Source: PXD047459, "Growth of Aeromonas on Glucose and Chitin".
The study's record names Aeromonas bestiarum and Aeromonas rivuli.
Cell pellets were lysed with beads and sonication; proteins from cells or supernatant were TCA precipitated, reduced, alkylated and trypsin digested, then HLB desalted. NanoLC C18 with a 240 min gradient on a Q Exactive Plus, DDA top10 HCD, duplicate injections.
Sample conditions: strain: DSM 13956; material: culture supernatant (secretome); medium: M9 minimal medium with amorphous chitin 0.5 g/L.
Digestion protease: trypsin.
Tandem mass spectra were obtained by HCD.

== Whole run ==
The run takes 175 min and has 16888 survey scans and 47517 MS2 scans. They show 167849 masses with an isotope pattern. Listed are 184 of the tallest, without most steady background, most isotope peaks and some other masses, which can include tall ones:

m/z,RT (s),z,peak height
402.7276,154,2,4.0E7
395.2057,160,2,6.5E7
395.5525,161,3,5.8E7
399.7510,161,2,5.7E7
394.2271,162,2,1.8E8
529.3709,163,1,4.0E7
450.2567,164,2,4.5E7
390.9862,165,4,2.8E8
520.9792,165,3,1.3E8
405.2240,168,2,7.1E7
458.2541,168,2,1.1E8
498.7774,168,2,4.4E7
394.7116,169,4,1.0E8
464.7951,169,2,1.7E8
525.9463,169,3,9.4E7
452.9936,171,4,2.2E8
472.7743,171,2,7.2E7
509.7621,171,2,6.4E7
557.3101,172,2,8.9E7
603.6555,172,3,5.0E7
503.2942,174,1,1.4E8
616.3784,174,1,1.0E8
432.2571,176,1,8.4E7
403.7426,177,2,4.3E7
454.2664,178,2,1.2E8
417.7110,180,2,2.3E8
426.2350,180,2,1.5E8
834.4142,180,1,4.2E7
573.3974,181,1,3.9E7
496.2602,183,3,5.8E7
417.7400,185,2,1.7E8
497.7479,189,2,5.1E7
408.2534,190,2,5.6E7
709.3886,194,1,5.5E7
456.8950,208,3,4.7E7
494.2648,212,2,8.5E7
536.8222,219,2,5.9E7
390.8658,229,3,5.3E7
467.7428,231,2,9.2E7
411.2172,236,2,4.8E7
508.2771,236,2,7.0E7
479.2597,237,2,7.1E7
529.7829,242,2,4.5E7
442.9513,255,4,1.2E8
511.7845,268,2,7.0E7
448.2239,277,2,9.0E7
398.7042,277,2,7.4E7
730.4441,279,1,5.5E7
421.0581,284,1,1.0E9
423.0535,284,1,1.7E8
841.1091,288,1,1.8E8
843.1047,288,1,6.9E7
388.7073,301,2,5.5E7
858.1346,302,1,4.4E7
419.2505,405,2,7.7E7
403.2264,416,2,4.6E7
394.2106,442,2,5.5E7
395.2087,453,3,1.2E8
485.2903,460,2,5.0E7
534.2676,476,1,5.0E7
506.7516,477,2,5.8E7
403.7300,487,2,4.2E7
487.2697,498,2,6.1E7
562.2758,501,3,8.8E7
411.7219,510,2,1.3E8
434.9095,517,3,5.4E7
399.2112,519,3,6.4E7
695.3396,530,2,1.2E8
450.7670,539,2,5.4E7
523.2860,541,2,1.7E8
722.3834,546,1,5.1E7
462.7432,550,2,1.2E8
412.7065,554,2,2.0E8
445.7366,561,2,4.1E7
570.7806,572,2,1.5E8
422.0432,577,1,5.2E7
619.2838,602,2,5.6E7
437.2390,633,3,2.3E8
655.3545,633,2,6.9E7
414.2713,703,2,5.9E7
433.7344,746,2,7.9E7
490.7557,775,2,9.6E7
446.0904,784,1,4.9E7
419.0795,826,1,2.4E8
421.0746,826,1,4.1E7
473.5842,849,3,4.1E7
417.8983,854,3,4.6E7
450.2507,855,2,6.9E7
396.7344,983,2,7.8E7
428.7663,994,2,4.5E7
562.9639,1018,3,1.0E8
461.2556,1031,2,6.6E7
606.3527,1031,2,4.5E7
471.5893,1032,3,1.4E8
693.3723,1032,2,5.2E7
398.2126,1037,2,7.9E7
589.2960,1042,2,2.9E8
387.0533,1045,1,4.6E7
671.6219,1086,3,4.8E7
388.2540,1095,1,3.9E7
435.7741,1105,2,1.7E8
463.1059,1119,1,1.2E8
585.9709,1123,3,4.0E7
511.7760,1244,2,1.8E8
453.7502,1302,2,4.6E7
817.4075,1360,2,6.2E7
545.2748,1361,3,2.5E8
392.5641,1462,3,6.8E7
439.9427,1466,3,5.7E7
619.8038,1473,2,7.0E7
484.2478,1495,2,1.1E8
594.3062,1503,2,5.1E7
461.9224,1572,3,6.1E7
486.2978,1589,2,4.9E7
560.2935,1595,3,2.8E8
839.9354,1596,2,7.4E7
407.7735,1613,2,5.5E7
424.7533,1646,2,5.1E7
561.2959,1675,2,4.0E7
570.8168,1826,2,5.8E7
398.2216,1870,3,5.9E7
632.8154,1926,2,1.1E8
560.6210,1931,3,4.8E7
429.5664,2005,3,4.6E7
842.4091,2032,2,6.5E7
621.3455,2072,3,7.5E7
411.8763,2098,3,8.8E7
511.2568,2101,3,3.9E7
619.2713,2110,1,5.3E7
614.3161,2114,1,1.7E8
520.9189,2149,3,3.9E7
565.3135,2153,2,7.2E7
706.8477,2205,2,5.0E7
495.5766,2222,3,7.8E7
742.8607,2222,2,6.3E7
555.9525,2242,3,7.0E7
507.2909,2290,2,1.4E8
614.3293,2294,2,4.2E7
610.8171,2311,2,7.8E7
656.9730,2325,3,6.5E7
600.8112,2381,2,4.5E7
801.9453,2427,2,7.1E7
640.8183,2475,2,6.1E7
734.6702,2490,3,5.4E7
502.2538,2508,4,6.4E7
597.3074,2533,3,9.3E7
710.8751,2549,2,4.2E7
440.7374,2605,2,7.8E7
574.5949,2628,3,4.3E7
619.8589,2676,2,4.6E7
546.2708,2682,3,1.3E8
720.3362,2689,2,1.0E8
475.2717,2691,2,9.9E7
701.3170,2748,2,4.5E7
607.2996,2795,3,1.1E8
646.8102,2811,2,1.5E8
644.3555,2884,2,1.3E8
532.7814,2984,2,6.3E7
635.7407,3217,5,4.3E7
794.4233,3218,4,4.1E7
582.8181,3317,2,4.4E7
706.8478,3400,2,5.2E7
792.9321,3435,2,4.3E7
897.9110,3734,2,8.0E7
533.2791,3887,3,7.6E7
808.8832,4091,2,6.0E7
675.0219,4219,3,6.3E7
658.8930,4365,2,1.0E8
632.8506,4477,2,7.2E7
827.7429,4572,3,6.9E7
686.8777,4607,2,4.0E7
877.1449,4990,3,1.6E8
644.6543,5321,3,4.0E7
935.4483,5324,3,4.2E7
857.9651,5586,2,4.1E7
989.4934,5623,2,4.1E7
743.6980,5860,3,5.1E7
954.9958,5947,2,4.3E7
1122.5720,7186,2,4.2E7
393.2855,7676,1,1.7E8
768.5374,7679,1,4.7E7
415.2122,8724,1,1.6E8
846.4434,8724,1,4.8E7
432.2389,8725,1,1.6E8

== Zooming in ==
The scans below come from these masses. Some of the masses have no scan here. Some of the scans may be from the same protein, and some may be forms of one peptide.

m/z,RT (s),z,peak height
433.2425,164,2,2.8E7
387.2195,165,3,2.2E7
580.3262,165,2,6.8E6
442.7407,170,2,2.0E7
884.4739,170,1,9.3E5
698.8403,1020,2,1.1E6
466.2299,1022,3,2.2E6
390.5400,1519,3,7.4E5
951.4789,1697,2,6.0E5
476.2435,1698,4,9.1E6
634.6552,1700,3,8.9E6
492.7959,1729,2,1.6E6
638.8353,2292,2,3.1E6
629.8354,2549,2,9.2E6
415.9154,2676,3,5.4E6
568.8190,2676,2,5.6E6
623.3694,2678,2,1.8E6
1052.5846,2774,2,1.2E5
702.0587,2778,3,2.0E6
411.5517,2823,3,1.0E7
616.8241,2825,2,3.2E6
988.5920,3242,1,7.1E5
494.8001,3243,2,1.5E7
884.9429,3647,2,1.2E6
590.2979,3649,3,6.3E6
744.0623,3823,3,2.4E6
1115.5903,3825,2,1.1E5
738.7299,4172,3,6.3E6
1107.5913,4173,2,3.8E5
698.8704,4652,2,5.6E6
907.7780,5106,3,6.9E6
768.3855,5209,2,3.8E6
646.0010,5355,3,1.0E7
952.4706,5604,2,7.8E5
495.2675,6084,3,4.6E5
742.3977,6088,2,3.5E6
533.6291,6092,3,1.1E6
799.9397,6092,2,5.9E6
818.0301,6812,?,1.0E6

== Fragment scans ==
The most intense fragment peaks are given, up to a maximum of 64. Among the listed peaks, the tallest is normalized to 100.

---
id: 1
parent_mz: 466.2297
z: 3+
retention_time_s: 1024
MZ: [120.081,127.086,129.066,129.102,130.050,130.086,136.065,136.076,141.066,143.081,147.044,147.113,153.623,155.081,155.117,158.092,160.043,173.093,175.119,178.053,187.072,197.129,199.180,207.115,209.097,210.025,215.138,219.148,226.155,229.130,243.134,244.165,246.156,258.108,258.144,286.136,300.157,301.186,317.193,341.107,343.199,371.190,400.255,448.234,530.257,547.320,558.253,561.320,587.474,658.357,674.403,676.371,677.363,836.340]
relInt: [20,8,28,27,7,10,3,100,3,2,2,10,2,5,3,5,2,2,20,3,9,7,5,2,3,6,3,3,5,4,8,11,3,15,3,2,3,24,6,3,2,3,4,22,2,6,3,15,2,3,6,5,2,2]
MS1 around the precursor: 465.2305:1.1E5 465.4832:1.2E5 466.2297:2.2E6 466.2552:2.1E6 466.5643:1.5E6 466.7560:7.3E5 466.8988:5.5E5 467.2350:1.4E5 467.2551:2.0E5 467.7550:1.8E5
Matches:
1. KEGGDAYEFVGPK (99%)
Source protein: ABC transporter substrate-binding protein (OB935_01595, A0AAW7HX91, Aeromonas bestiarum)
Peak annotations:
ion	m/z
y1	147.113
y2	244.165
y3	301.186
y4	400.255
y5	547.320
y6	676.371
b2	258.144
b6	558.253
y1-H2O	129.102
y1-NH3	130.086
y2-H2O	226.155
y6-H2O	658.357
a6	530.257
internal GP-CO	127.086
internal GP	155.081
internal EG	187.072
imm F	120.081
imm Y	136.076

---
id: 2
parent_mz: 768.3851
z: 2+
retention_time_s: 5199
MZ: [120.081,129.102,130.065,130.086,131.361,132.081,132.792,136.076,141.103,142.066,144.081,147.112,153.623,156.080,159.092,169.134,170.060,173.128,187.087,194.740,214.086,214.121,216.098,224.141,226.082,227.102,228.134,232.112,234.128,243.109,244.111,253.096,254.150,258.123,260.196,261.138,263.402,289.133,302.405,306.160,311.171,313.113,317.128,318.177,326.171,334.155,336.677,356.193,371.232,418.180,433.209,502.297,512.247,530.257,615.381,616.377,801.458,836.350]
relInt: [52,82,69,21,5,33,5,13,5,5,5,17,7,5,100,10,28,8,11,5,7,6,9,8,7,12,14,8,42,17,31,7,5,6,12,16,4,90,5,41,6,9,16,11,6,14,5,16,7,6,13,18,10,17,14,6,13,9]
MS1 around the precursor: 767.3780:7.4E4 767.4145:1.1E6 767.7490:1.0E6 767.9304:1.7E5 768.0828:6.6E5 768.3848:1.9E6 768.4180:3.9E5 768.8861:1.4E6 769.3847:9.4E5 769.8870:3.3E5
Matches:
1. WFESNAWLNQLK (99%)
Source protein: Transporter substrate-binding domain-containing protein (OB935_05015, A0AAP4JBN6, Aeromonas bestiarum)
Peak annotations:
ion	m/z
y1	147.112
y2	260.196
y4	502.297
y5	615.381
y6	801.458
b2	334.155
y1-H2O	129.102
y1-NH3	130.086
y3-NH3	371.232
a2	306.160
internal LNQ	356.193
imm F	120.081
imm W	159.092

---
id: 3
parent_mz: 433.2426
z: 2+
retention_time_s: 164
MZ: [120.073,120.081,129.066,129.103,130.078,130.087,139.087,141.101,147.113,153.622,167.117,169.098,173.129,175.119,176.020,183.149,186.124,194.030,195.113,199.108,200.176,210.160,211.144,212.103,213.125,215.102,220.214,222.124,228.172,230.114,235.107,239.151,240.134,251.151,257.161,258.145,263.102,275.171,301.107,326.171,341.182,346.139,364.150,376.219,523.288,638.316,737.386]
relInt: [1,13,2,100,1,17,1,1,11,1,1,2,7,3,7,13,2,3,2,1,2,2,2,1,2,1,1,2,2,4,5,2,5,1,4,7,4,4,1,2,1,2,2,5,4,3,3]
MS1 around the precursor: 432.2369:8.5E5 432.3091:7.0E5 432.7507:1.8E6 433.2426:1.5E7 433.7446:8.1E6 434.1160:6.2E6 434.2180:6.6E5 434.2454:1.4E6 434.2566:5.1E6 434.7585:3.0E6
Matches:
1. KVDFTQK (99%)
Source protein: ABC transporter substrate-binding protein (OB935_01595, A0AAW7HX91, Aeromonas bestiarum)
Peak annotations:
ion	m/z
y1	147.113
y2	275.171
y3	376.219
y4	523.288
y5	638.316
y6	737.386
b2	228.172
y1-H2O	129.103
y1-NH3	130.087
y2-H2O	257.161
y2-NH3	258.145
b2-H2O	210.160
b2-NH3	211.144
b3-NH3	326.171
a2	200.176
internal DFT-H2O	346.139
internal DFT	364.150
imm F	120.081

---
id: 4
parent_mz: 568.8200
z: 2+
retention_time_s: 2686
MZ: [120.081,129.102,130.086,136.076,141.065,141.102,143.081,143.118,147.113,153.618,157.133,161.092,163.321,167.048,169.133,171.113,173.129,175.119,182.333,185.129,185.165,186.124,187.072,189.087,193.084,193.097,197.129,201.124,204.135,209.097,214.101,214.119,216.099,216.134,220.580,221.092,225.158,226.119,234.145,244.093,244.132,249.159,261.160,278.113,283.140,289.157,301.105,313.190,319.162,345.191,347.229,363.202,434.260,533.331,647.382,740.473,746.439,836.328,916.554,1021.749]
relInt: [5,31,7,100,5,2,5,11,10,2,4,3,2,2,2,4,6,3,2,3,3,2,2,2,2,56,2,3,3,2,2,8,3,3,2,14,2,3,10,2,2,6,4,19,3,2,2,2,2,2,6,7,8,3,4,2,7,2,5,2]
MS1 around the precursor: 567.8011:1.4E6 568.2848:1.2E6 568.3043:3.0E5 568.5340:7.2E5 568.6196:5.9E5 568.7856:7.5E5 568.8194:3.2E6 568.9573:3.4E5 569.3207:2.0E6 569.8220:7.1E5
Matches:
1. GYGLVNVSLSK (99%)
Source protein: 5'-nucleotidase C-terminal domain-containing protein (OB959_15340, A0AAW7I4R7, Aeromonas bestiarum)
Peak annotations:
ion	m/z
y1	147.113
y2	234.145
y3	347.229
y4	434.260
y5	533.331
y6	647.382
y7	746.439
y9	916.554
b2	221.092
b3	278.113
y1-H2O	129.102
y1-NH3	130.086
y2-H2O	216.134
a2	193.097
internal GL-CO	143.118
internal GL	171.113
internal SL-CO	173.129
internal VN-CO	186.124
internal SL	201.124
internal VN	214.119
internal VNV	313.190
imm Y	136.076

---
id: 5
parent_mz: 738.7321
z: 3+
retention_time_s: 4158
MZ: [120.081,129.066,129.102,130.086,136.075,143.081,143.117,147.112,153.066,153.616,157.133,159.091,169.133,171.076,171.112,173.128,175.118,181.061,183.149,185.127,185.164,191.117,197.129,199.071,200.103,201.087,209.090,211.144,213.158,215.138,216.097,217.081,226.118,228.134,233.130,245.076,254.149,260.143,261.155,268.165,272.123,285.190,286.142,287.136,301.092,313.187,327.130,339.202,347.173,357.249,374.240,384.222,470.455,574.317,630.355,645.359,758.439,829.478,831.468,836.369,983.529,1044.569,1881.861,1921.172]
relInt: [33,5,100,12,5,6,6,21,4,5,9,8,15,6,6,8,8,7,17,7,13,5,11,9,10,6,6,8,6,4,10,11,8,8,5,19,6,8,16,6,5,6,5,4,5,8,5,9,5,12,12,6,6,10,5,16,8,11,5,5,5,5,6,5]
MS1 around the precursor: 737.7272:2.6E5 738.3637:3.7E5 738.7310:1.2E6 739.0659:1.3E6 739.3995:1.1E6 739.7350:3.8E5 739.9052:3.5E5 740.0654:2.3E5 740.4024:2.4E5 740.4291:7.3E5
Matches:
1. MKSPIGLDTVQSQALAAELNK (99%)
Source protein: DNA starvation/stationary phase protection protein (OB935_21300, A0ABT7Q4T1, Aeromonas bestiarum)
Peak annotations:
ion	m/z
y1	147.112
y2	261.155
y3	374.240
y5	574.317
y6	645.359
y7	758.439
y8	829.478
y10	1044.569
b2	260.143
b3	347.173
y1-H2O	129.102
y1-NH3	130.086

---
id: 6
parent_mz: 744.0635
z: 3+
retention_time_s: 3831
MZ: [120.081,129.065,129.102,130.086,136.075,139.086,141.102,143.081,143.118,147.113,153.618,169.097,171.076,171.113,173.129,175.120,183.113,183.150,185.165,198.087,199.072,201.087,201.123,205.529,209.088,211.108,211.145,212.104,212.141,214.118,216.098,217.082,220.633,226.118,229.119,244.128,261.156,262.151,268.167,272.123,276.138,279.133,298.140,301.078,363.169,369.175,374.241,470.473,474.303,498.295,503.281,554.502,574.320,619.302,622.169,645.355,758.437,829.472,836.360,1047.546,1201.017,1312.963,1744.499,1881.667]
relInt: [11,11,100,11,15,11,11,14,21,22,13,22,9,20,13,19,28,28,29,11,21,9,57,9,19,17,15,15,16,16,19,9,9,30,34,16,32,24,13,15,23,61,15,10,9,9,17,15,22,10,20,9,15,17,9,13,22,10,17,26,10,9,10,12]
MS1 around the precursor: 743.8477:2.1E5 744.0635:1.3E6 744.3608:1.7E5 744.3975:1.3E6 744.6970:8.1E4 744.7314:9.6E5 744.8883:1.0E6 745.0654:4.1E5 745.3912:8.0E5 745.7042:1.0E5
Compared with scan 5, this peptide measures about 15.99 Da heavier. Shared peaks include that scan's y1, y2, y3, y5, y6, y7 and y8. Shifted by that mass: scan 5's b2 to 276.138, b3 to 363.169.
Matches:
1. M(ox)KSPIGLDTVQSQALAAELNK (99%)
Source protein: DNA starvation/stationary phase protection protein (OB935_21300, A0ABT7Q4T1, Aeromonas bestiarum)
Peak annotations:
ion	m/z
y1	147.113
y2	261.156
y3	374.241
y4	503.281
y5	574.320
y6	645.355
y7	758.437
y8	829.472
b2	276.138
b3	363.169
y1-H2O	129.102
y1-NH3	130.086
y2-NH3	244.128
b2-CH4SO	212.141

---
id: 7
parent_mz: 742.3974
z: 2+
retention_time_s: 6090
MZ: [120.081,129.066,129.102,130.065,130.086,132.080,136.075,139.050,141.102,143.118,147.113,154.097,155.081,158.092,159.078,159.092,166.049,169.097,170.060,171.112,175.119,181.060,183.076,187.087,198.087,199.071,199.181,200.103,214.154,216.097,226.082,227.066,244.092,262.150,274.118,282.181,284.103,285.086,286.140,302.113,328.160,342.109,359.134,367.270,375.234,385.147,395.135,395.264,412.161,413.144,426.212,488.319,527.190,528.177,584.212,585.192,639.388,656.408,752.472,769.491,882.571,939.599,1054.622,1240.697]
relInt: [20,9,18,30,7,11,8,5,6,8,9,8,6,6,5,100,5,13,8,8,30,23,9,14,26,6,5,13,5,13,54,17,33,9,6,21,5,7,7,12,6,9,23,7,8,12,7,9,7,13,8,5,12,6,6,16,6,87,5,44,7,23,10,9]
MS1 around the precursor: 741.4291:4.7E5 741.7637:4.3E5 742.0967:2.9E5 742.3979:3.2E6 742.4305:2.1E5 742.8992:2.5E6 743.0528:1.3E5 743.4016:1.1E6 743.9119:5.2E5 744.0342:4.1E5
Matches:
1. QDWDGIIPALLSR (99%)
Source protein: ABC transporter substrate-binding protein (OB935_01595, A0AAW7HX91, Aeromonas bestiarum)
Peak annotations:
ion	m/z
y1	175.119
y2	262.150
y3	375.234
y4	488.319
y6	656.408
y7	769.491
y8	882.571
y9	939.599
y10	1054.622
y11	1240.697
b2	244.092
y1-NH3	158.092
y6-NH3	639.388
y7-NH3	752.472
b2-H2O	226.082
b2-NH3	227.066
b3-H2O	412.161
b3-NH3	413.144
b4-H2O	527.190
b4-NH3	528.177
b5-H2O	584.212
b5-NH3	585.192
a2	216.097
internal PA-CO	141.102
internal GI-CO	143.118
internal PA	169.097
internal GI	171.112
internal DW-CO	274.118
internal IPA	282.181
internal DGI	286.140
internal DW	302.113
internal WDG	359.134
internal IIPA	395.264
imm W	159.092

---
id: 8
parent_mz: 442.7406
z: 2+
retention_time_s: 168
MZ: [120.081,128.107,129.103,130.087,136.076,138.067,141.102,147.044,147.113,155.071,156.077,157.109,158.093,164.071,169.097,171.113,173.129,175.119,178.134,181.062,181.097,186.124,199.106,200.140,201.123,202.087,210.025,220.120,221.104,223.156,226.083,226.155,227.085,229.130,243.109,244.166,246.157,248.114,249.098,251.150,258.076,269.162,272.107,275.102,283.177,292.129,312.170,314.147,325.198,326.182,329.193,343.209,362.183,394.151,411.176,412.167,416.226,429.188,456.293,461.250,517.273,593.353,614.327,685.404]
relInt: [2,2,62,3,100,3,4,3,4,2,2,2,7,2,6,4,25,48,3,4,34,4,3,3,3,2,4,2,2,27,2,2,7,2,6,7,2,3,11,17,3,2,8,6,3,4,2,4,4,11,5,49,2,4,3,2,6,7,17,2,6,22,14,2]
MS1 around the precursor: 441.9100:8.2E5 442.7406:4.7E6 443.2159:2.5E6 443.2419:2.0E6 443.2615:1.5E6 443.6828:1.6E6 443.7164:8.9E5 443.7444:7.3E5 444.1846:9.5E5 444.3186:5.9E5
Matches:
1. YQHIPAR (98%)
Source protein: ABC transporter substrate-binding protein (OB935_01595, A0AAW7HX91, Aeromonas bestiarum)
Peak annotations:
ion	m/z
y1	175.119
y2	246.157
y3	343.209
y4	456.293
y5	593.353
b2	292.129
b3	429.188
y1-H2O	157.109
y1-NH3	158.093
y2-NH3	229.130
y3-H2O	325.198
y3-NH3	326.182
b2-NH3	275.102
b3-H2O	411.176
internal PA-CO	141.102
internal PA	169.097
internal HI-CO	223.156
internal HI	251.150
imm Y	136.076

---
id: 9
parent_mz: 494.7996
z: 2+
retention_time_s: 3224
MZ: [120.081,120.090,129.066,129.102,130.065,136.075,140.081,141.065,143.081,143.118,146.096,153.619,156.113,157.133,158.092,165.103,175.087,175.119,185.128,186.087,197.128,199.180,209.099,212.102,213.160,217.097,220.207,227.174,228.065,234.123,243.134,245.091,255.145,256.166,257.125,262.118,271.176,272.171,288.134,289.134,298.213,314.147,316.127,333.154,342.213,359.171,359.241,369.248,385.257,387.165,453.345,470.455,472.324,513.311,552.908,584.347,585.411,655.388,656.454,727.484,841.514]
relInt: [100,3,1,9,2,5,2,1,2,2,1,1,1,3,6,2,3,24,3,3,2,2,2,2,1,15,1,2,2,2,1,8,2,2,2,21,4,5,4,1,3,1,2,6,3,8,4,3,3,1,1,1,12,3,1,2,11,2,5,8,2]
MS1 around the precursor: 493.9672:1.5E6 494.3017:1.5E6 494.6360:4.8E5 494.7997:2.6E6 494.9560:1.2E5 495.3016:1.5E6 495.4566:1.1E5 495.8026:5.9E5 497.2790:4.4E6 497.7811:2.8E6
Matches:
1. FNAAILALR (99%)
Source protein: ABC transporter substrate-binding protein (OB935_01595, A0AAW7HX91, Aeromonas bestiarum)
Peak annotations:
ion	m/z
y1	175.119
y3	359.241
y4	472.324
y5	585.411
y6	656.454
y7	727.484
y8	841.514
b2	262.118
b3	333.154
y1-NH3	158.092
y2-NH3	271.176
y3-NH3	342.213
b2-NH3	245.091
b3-NH3	316.127
b4-NH3	387.165
a2	234.123
internal AA	143.081
internal AI-CO	157.133
internal AI	185.128
internal NA	186.087
internal IL-CO	199.180
internal IL	227.174
internal AAI	256.166
internal NAA	257.125
internal AIL	298.213
internal AAIL	369.248
imm F	120.081

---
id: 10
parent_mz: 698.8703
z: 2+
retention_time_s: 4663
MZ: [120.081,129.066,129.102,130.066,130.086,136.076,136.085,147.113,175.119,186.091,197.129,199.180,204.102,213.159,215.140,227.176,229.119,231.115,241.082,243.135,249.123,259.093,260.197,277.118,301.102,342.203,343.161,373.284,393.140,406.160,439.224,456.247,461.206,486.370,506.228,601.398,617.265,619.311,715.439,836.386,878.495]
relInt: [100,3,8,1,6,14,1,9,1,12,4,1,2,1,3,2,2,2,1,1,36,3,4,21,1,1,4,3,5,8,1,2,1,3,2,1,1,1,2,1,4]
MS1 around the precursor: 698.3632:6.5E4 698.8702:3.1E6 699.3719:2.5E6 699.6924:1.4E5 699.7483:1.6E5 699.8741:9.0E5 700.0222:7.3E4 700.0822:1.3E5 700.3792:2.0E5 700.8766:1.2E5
Matches:
1. FEEIYNDLLLK (99%)
Source protein: DNA starvation/stationary phase protection protein (OB935_21300, A0ABT7Q4T1, Aeromonas bestiarum)
Peak annotations:
ion	m/z
y1	147.113
y2	260.197
y3	373.284
y4	486.370
y5	601.398
y6	715.439
y7	878.495
b2	277.118
b3	406.160
y1-H2O	129.102
y1-NH3	130.086
a2	249.123
internal LL-CO	199.180
internal EI-CO	215.140
internal LL	227.176
internal DL	229.119
internal EE-H2O	241.082
internal EI	243.135
internal EE	259.093
internal DLL	342.203
internal NDL	343.161
internal YND	393.140
internal NDLL	456.247
internal IYND	506.228
imm F	120.081
imm Y	136.076

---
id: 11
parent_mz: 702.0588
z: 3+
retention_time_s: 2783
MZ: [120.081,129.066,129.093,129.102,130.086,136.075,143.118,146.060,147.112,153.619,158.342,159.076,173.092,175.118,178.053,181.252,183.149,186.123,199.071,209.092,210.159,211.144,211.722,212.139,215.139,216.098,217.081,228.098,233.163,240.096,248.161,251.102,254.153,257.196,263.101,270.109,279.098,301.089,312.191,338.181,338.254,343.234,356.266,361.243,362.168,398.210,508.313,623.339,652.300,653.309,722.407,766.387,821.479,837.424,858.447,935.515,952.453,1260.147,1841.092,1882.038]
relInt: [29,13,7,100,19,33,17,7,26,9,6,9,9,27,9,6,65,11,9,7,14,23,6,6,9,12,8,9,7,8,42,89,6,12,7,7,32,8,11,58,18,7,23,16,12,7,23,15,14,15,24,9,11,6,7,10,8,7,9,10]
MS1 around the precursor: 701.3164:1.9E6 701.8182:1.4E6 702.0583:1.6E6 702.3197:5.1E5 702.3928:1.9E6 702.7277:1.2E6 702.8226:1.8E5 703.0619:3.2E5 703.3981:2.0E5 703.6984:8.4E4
Matches:
1. KKVPLTGSEQTNVVDFITK (99%)
Source protein: 5'-nucleotidase C-terminal domain-containing protein (OB959_15340, A0AAW7I4R7, Aeromonas bestiarum)
Peak annotations:
ion	m/z
y1	147.112
y2	248.161
y3	361.243
y4	508.313
y5	623.339
y6	722.407
y7	821.479
y8	935.515
b2	257.196
b2++	129.102
b3	356.266
y1-NH3	130.086
y3-H2O	343.234
b3-H2O	338.254
internal PLT	312.191
internal VDF	362.168
imm F	120.081

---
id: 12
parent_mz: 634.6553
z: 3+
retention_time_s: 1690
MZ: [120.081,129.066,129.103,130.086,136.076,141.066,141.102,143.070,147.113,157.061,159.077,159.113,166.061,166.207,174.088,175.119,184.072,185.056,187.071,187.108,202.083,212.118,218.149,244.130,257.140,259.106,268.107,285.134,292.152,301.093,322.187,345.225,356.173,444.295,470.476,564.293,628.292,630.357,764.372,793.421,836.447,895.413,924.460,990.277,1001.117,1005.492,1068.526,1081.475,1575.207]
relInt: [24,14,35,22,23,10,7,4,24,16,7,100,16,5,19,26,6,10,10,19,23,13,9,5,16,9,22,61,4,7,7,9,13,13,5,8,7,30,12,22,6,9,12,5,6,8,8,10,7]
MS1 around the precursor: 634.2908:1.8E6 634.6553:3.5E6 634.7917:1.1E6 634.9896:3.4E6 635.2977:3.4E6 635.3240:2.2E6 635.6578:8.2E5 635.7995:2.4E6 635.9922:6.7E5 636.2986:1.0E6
Matches:
1. FHAGTNVGLGTDHTLYAK (90%)
Source protein: Large ribosomal subunit protein bL27 (rpmA, A0AAP4J877, Aeromonas bestiarum)
Peak annotations:
ion	m/z
y1	147.113
y2	218.149
y9	1005.492
b2	285.134
b2++	143.070
b3	356.173
b6	628.292
y1-H2O	129.103
y1-NH3	130.086
a2	257.140
imm F	120.081
imm Y	136.076

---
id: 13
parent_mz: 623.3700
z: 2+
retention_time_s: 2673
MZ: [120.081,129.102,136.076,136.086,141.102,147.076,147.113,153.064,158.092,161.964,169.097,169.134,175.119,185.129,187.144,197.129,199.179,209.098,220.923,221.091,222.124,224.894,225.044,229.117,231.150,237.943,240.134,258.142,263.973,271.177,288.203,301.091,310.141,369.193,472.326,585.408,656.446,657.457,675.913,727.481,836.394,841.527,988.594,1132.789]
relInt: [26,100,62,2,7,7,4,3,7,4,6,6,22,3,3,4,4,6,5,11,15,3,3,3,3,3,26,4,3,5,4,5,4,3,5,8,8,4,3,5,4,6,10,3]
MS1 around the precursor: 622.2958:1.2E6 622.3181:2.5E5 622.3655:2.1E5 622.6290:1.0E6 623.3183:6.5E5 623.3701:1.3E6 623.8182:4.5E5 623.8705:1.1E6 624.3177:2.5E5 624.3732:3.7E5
Compared with scan 9, this peptide measures about 257.14 Da heavier. The peaks in common include that scan's y1, y4, y5, y6, y7 and y8.
Matches:
1. EKFNAAILALR (98%)
Source protein: ABC transporter substrate-binding protein (OB935_01595, A0AAW7HX91, Aeromonas bestiarum)
Peak annotations:
ion	m/z
y1	175.119
y2	288.203
y4	472.326
y5	585.408
y6	656.446
y7	727.481
y8	841.527
y9	988.594
b2	258.142
y1-NH3	158.092
y2-NH3	271.177
b2-H2O	240.134
imm F	120.081

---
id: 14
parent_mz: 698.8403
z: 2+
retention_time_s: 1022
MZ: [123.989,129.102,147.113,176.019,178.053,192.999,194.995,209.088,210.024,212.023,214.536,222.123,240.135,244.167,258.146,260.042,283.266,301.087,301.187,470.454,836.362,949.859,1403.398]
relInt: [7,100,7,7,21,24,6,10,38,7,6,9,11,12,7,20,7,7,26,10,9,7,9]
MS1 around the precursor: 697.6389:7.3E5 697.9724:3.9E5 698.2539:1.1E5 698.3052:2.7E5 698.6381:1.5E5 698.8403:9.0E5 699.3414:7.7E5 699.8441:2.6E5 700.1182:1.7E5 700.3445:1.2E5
Same neutral mass as scan 1, in a different charge state and at about the same time. Shared peaks include that scan's b2, y1, y2 and y3.
Matches:
1. KEGGDAYEFVGPK (90%)
Source protein: ABC transporter substrate-binding protein (OB935_01595, A0AAW7HX91, Aeromonas bestiarum)
Peak annotations:
ion	m/z
y1	147.113
y2	244.167
y3	301.187
b2	258.146
y1-H2O	129.102
b2-H2O	240.135

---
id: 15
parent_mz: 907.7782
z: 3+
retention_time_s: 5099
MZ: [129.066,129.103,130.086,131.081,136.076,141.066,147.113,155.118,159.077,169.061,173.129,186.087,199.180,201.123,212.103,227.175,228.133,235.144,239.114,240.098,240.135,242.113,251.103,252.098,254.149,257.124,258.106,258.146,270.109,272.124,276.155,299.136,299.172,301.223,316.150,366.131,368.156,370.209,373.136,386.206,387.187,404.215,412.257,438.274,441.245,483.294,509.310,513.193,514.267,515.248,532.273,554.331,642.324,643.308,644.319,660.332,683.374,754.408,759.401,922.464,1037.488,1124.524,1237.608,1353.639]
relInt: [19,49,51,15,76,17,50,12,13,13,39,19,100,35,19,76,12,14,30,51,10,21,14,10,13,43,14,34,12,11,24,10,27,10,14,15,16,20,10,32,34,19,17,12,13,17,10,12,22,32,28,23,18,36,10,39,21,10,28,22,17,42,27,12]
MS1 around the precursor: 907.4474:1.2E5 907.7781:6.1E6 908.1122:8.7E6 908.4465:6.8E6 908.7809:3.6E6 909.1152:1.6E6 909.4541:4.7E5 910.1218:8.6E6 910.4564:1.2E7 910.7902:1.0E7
Matches:
1. ILGQAAEAGDEGTASILSDYVQQQEK (99%)
Source protein: DNA starvation/stationary phase protection protein (OB935_21300, A0ABT7Q4T1, Aeromonas bestiarum)
Peak annotations:
ion	m/z
y1	147.113
y2	276.155
y3	404.215
y4	532.273
y5	660.332
y6	759.401
y7	922.464
y8	1037.488
y9	1124.524
y10	1237.608
b2	227.175
b4	412.257
b5	483.294
b6	554.331
b7	683.374
b8	754.408
y1-H2O	129.103
y1-NH3	130.086
y2-H2O	258.146
y3-H2O	386.206
y3-NH3	387.187
y4-H2O	514.267
y4-NH3	515.248
y5-H2O	642.324
y5-NH3	643.308
b15-H2O	1353.639
a2	199.180
internal AG	129.066
internal GT-CO	131.081
internal GT-H2O	141.066
internal GT	159.077
internal SI-CO	173.129
internal GQ	186.087
internal SI	201.123
internal VQ	228.133
internal QE-H2O	240.098
internal QQ	257.124
internal QE	258.106
internal AAE	272.124
internal LGQ	299.172
internal LSD	316.150
internal SDY	366.131
internal LGQA	370.209
internal EAGD	373.136
imm Y	136.076

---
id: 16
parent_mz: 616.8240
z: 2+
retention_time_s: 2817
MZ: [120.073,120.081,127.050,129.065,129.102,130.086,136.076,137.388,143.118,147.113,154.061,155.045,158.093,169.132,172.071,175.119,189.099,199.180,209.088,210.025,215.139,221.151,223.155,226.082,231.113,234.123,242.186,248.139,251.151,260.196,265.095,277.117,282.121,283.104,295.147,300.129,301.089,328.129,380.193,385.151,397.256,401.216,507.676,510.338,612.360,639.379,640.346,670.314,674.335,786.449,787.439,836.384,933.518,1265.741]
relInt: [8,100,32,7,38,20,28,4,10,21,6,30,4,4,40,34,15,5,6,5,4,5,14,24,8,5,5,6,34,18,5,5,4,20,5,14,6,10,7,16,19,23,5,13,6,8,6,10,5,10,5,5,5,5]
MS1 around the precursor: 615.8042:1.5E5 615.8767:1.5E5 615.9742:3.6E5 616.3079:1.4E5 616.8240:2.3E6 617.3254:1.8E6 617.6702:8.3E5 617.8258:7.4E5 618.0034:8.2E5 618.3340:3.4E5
Matches:
1. GNQFFELHLK (99%)
Source protein: DNA starvation/stationary phase protection protein (OB935_21300, A0ABT7Q4T1, Aeromonas bestiarum)
Peak annotations:
ion	m/z
y1	147.113
y2	260.196
y3	397.256
y4	510.338
y5	639.379
y6	786.449
y7	933.518
b2	172.071
b3	300.129
y1-H2O	129.102
y1-NH3	130.086
y2-H2O	242.186
b2-H2O	154.061
b2-NH3	155.045
b3-H2O	282.121
b3-NH3	283.104
internal LH-CO	223.155
internal LH	251.151
internal FE	277.117
internal ELH	380.193
imm F	120.081

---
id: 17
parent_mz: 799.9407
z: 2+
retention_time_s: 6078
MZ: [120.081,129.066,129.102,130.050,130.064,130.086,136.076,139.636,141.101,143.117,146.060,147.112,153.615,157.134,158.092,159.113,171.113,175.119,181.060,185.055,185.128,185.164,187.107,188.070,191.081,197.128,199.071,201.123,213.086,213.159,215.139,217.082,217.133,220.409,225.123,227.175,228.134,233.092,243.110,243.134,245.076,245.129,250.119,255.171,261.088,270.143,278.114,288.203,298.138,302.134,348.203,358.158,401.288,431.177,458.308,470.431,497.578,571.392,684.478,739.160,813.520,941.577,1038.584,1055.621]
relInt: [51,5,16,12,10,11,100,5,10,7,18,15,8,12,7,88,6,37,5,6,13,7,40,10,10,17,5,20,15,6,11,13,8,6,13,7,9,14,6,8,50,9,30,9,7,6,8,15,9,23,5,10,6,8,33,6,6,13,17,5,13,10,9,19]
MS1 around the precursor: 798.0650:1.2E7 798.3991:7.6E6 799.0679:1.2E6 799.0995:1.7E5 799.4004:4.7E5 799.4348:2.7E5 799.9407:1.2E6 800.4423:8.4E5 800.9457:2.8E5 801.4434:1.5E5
Matches:
1. SVDELNQELLGLLR (99%)
Source protein: Large ribosomal subunit protein uL29 (rpmC, A0AAP4N2P5, Aeromonas bestiarum)
Peak annotations:
ion	m/z
y1	175.119
y2	288.203
y3	401.288
y4	458.308
y5	571.392
y6	684.478
y7	813.520
y8	941.577
y9	1055.621
b2	187.107
b3	302.134
b4	431.177
y1-NH3	158.092
a2	159.113
internal DEL	358.158

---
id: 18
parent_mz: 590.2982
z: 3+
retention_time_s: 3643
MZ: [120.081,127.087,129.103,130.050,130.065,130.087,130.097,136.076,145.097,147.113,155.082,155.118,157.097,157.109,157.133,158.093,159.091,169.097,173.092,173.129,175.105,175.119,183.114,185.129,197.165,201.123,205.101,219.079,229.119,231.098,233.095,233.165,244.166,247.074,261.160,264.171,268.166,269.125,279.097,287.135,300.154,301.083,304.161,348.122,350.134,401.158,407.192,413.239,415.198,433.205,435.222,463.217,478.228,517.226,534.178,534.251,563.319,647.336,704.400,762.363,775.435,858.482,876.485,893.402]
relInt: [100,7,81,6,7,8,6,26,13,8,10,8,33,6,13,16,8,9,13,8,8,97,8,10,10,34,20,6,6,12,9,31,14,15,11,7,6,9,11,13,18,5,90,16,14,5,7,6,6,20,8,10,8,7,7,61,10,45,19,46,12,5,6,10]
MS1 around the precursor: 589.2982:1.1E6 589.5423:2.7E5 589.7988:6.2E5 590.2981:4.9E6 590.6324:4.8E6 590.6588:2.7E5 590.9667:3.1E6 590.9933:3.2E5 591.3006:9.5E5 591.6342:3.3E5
Matches:
1. KYDAIIATMDITEER (99%)
Source protein: ABC transporter substrate-binding protein (OB935_01595, A0AAW7HX91, Aeromonas bestiarum)
Peak annotations:
ion	m/z
y1	175.119
y2	304.161
y3	433.205
y4	534.251
y5	647.336
y6	762.363
y7	893.402
b3	407.192
b4	478.228
b6	704.400
b7	775.435
b8	876.485
y1-H2O	157.109
y1-NH3	158.093
y2-NH3	287.135
y3-H2O	415.198
y4-NH3	517.226
a2	264.171
internal AT-CO	145.097
internal AT-H2O	155.082
internal AI-CO	157.133
internal AT	173.092
internal AI	185.129
internal DI-CO	201.123
internal TM-CO	205.101
internal MD-CO	219.079
internal DI	229.119
internal TE	231.098
internal TM	233.095
internal MD	247.074
internal YD	279.097
internal DAI	300.154
internal TMD	348.122
internal YDA	350.134
internal DAII	413.239
internal YDAI	463.217
imm Y	136.076

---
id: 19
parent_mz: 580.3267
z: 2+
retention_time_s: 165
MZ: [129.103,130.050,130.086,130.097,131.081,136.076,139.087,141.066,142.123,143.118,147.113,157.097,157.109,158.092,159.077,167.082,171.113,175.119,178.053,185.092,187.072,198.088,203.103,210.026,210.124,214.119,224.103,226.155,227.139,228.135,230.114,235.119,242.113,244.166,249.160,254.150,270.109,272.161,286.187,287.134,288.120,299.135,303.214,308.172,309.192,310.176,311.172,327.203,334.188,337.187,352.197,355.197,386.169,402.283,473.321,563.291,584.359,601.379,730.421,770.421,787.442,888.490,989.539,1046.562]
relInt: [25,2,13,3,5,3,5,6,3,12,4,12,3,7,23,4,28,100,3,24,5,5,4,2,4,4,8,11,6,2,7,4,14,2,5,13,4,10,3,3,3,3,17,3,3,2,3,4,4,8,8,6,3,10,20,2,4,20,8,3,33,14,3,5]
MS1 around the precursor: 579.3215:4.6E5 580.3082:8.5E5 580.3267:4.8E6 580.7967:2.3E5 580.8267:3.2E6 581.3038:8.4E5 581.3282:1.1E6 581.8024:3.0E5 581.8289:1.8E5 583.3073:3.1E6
Matches:
1. LGTTGEQAVKR (99%)
Source protein: Transporter substrate-binding domain-containing protein (OB935_05015, A0AAP4JBN6, Aeromonas bestiarum)
Peak annotations:
ion	m/z
y1	175.119
y2	303.214
y3	402.283
y4	473.321
y5	601.379
y6	730.421
y7	787.442
y8	888.490
y9	989.539
y10	1046.562
b2	171.113
b3	272.161
y1-H2O	157.109
y1-NH3	158.092
y2-NH3	286.187
y7-NH3	770.421
b3-H2O	254.150
b4-H2O	355.197
a2	143.118
a3	244.166
internal GT-CO	131.081
internal GT-H2O	141.066
internal GT	159.077
internal TT-H2O	185.092
internal GE	187.072
internal TT	203.103
internal TGE-H2O	270.109
internal TGE	288.120
internal GEQA	386.169

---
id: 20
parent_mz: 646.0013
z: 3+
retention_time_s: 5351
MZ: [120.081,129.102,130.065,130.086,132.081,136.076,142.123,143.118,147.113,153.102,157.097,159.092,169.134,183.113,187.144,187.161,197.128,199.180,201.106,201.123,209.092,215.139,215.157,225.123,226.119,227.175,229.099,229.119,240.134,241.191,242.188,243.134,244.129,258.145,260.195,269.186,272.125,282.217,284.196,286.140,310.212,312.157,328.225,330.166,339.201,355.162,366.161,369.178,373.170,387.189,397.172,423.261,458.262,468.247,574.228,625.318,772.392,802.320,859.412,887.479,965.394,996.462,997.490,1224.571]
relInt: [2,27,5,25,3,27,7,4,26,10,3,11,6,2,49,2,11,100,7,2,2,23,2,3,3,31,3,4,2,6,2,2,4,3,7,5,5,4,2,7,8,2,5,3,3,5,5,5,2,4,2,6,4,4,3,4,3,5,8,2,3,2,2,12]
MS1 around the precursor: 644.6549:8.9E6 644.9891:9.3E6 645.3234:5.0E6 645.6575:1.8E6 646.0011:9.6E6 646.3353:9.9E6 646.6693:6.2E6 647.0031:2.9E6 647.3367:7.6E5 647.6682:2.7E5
Matches:
1. ILTLDGVPMHSFSDYLK (99%)
Source protein: DNA starvation/stationary phase protection protein (OB935_21300, A0ABT7Q4T1, Aeromonas bestiarum)
Peak annotations:
ion	m/z
y1	147.113
y2	260.195
y3	423.261
y5	625.318
y6	772.392
y7	859.412
y8	996.462
y10	1224.571
b2	227.175
b3	328.225
y1-H2O	129.102
y1-NH3	130.086
y2-H2O	242.188
b3-H2O	310.212
a2	199.180
internal GV	157.097
internal VP-CO	169.134
internal LT-CO	187.144
internal VP	197.128
internal PM-CO	201.106
internal LD-CO	201.123
internal LT	215.139
internal PM	229.099
internal LD	229.119
internal DGV	272.125
internal LDG	286.140
internal TLD-H2O	312.157
internal TLD	330.166
internal PMH	366.161
internal DGVP	369.178
internal TLDG	387.189
imm F	120.081
imm Y	136.076

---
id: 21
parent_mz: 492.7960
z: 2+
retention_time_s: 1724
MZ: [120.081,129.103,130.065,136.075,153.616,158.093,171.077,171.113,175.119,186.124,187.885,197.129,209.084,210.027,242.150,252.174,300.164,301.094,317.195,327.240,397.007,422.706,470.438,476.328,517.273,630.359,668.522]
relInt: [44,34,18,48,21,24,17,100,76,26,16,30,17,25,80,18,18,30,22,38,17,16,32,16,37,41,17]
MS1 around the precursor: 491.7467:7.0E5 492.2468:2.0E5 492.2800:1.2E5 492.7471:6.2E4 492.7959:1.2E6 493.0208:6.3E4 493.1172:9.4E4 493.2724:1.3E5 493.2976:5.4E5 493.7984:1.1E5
Matches:
1. LGALLAEAAR (90%)
Source protein: Putative NAD(P)H nitroreductase (OB935_07710, A0ABT7PXC7, Aeromonas bestiarum)
Peak annotations:
ion	m/z
y1	175.119
y3	317.195
y5	517.273
y6	630.359
b2	171.113
b3	242.150
y1-NH3	158.093
y3-NH3	300.164

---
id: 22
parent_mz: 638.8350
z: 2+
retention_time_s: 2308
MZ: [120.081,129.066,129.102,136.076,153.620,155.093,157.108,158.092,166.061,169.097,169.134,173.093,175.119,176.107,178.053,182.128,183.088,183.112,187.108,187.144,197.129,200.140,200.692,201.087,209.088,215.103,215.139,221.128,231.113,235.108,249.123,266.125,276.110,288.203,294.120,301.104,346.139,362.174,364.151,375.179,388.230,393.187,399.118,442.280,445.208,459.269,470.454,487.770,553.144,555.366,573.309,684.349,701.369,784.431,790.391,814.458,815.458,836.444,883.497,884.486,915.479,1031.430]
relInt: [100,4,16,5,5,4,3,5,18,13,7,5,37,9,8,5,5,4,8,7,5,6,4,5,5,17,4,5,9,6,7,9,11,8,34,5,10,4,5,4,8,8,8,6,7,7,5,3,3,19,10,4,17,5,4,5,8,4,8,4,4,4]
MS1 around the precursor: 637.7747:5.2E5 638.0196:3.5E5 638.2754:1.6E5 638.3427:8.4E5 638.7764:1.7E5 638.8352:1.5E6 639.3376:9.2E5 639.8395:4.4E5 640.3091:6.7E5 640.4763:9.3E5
Matches:
1. VDFTIQNAGGVR (99%)
Source protein: 5'-nucleotidase C-terminal domain-containing protein (OB959_15340, A0AAW7I4R7, Aeromonas bestiarum)
Peak annotations:
ion	m/z
y1	175.119
y4	388.230
y5	459.269
y6	573.309
y7	701.369
y8	814.458
b2	215.103
b3	362.174
y1-H2O	157.108
y1-NH3	158.092
y7-NH3	684.349
b4-H2O	445.208
a2	187.108
internal DFT-H2O	346.139
internal DFT	364.151
imm F	120.081

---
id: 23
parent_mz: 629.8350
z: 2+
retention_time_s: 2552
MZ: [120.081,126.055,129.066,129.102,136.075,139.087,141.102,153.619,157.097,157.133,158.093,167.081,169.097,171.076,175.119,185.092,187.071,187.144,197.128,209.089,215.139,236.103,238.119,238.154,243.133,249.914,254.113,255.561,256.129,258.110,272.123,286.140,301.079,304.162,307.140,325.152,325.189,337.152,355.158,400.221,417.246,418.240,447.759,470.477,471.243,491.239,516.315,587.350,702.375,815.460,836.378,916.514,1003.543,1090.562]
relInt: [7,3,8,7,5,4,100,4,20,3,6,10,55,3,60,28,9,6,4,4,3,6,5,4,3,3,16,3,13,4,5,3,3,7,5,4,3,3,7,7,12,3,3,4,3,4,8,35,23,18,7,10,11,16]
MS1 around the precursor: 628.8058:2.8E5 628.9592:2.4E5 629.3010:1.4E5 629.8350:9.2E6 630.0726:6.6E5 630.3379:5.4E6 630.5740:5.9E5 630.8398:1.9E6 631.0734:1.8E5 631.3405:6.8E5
Matches:
1. APSSTLDAVLER (99%)
Source protein: Transporter substrate-binding domain-containing protein (OB935_05015, A0AAP4JBN6, Aeromonas bestiarum)
Peak annotations:
ion	m/z
y1	175.119
y2	304.162
y3	417.246
y4	516.315
y5	587.350
y6	702.375
y7	815.460
y8	916.514
y9	1003.543
y10	1090.562
b2	169.097
b3	256.129
y1-NH3	158.093
y3-NH3	400.221
b3-H2O	238.119
b4-H2O	325.152
a2	141.102
internal PS-CO	157.097
internal PS-H2O	167.081
internal PS	185.092
internal DA	187.071
internal TL-CO	187.144
internal TL-H2O	197.128
internal TL	215.139
internal LE	243.133
internal PSS-H2O	254.113
internal PSS	272.123
internal DAV	286.140

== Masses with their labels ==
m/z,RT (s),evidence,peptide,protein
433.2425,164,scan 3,KVDFTQK,ABC transporter substrate-binding protein (A0AAW7HX91)
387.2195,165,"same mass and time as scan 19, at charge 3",LGTTGEQAVKR,Transporter substrate-binding domain-containing protein (A0AAP4JBN6)
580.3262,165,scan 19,LGTTGEQAVKR,Transporter substrate-binding domain-containing protein (A0AAP4JBN6)
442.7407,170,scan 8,YQHIPAR,ABC transporter substrate-binding protein (A0AAW7HX91)
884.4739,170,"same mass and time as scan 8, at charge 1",YQHIPAR,ABC transporter substrate-binding protein (A0AAW7HX91)
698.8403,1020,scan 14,KEGGDAYEFVGPK,ABC transporter substrate-binding protein (A0AAW7HX91)
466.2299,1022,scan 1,KEGGDAYEFVGPK,ABC transporter substrate-binding protein (A0AAW7HX91)
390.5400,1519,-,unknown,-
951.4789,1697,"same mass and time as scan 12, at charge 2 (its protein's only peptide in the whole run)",FHAGTNVGLGTDHTLYAK,rpmA (rests on one peptide)
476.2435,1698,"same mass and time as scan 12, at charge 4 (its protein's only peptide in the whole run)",FHAGTNVGLGTDHTLYAK,rpmA (rests on one peptide)
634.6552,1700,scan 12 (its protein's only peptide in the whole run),FHAGTNVGLGTDHTLYAK,rpmA (rests on one peptide)
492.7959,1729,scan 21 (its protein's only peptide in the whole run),LGALLAEAAR,Putative NAD(P)H nitroreductase (A0ABT7PXC7) (rests on one peptide)
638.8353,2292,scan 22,VDFTIQNAGGVR,5'-nucleotidase C-terminal domain-containing protein (A0AAW7I4R7)
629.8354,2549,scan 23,APSSTLDAVLER,Transporter substrate-binding domain-containing protein (A0AAP4JBN6)
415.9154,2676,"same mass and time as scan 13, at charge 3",EKFNAAILALR,ABC transporter substrate-binding protein (A0AAW7HX91)
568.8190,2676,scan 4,GYGLVNVSLSK,5'-nucleotidase C-terminal domain-containing protein (A0AAW7I4R7)
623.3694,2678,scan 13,EKFNAAILALR,ABC transporter substrate-binding protein (A0AAW7HX91)
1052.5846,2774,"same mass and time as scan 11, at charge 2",KKVPLTGSEQTNVVDFITK,5'-nucleotidase C-terminal domain-containing protein (A0AAW7I4R7)
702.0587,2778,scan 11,KKVPLTGSEQTNVVDFITK,5'-nucleotidase C-terminal domain-containing protein (A0AAW7I4R7)
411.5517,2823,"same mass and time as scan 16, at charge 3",GNQFFELHLK,DNA starvation/stationary phase protection protein (A0ABT7Q4T1)
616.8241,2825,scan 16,GNQFFELHLK,DNA starvation/stationary phase protection protein (A0ABT7Q4T1)
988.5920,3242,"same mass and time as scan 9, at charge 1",FNAAILALR,ABC transporter substrate-binding protein (A0AAW7HX91)
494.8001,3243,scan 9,FNAAILALR,ABC transporter substrate-binding protein (A0AAW7HX91)
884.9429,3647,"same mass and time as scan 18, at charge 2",KYDAIIATMDITEER,ABC transporter substrate-binding protein (A0AAW7HX91)
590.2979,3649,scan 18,KYDAIIATMDITEER,ABC transporter substrate-binding protein (A0AAW7HX91)
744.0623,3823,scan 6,M(ox)KSPIGLDTVQSQALAAELNK,DNA starvation/stationary phase protection protein (A0ABT7Q4T1)
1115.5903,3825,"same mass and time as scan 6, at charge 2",M(ox)KSPIGLDTVQSQALAAELNK,DNA starvation/stationary phase protection protein (A0ABT7Q4T1)
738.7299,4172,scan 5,MKSPIGLDTVQSQALAAELNK,DNA starvation/stationary phase protection protein (A0ABT7Q4T1)
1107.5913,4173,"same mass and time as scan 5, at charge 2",MKSPIGLDTVQSQALAAELNK,DNA starvation/stationary phase protection protein (A0ABT7Q4T1)
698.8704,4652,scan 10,FEEIYNDLLLK,DNA starvation/stationary phase protection protein (A0ABT7Q4T1)
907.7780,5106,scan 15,ILGQAAEAGDEGTASILSDYVQQQEK,DNA starvation/stationary phase protection protein (A0ABT7Q4T1)
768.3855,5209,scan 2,WFESNAWLNQLK,Transporter substrate-binding domain-containing protein (A0AAP4JBN6)
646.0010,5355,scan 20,ILTLDGVPMHSFSDYLK,DNA starvation/stationary phase protection protein (A0ABT7Q4T1)
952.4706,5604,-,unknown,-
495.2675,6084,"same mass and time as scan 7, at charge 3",QDWDGIIPALLSR,ABC transporter substrate-binding protein (A0AAW7HX91)
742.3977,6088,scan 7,QDWDGIIPALLSR,ABC transporter substrate-binding protein (A0AAW7HX91)
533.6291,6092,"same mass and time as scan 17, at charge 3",SVDELNQELLGLLR,rpmC
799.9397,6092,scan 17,SVDELNQELLGLLR,rpmC
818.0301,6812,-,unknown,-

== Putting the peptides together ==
- Scans 1, 3, 7, 8, 9, 13, 14 and 18: 7 peptides of ABC transporter substrate-binding protein (OB935_01595, A0AAW7HX91, Aeromonas bestiarum). These scans cover residues 71-98, 101-114, 191-203 and 227-237 of its 257 residues.
- Scans 2, 19 and 23: 3 peptides of Transporter substrate-binding domain-containing protein (OB935_05015, A0AAP4JBN6, Aeromonas bestiarum). These scans cover residues 19-30, 148-158 and 251-262 of its 262 residues.
- Scans 4, 11 and 22: 3 peptides of 5'-nucleotidase C-terminal domain-containing protein (OB959_15340, A0AAW7I4R7, Aeromonas bestiarum). These scans cover residues 309-319, 345-363 and 437-448 of its 612 residues.
- Scans 5, 6, 10, 15, 16 and 20: 5 peptides of DNA starvation/stationary phase protection protein (OB935_21300, A0ABT7Q4T1, Aeromonas bestiarum). These scans cover residues 1-21, 42-62, 70-86 and 120-145 of its 155 residues.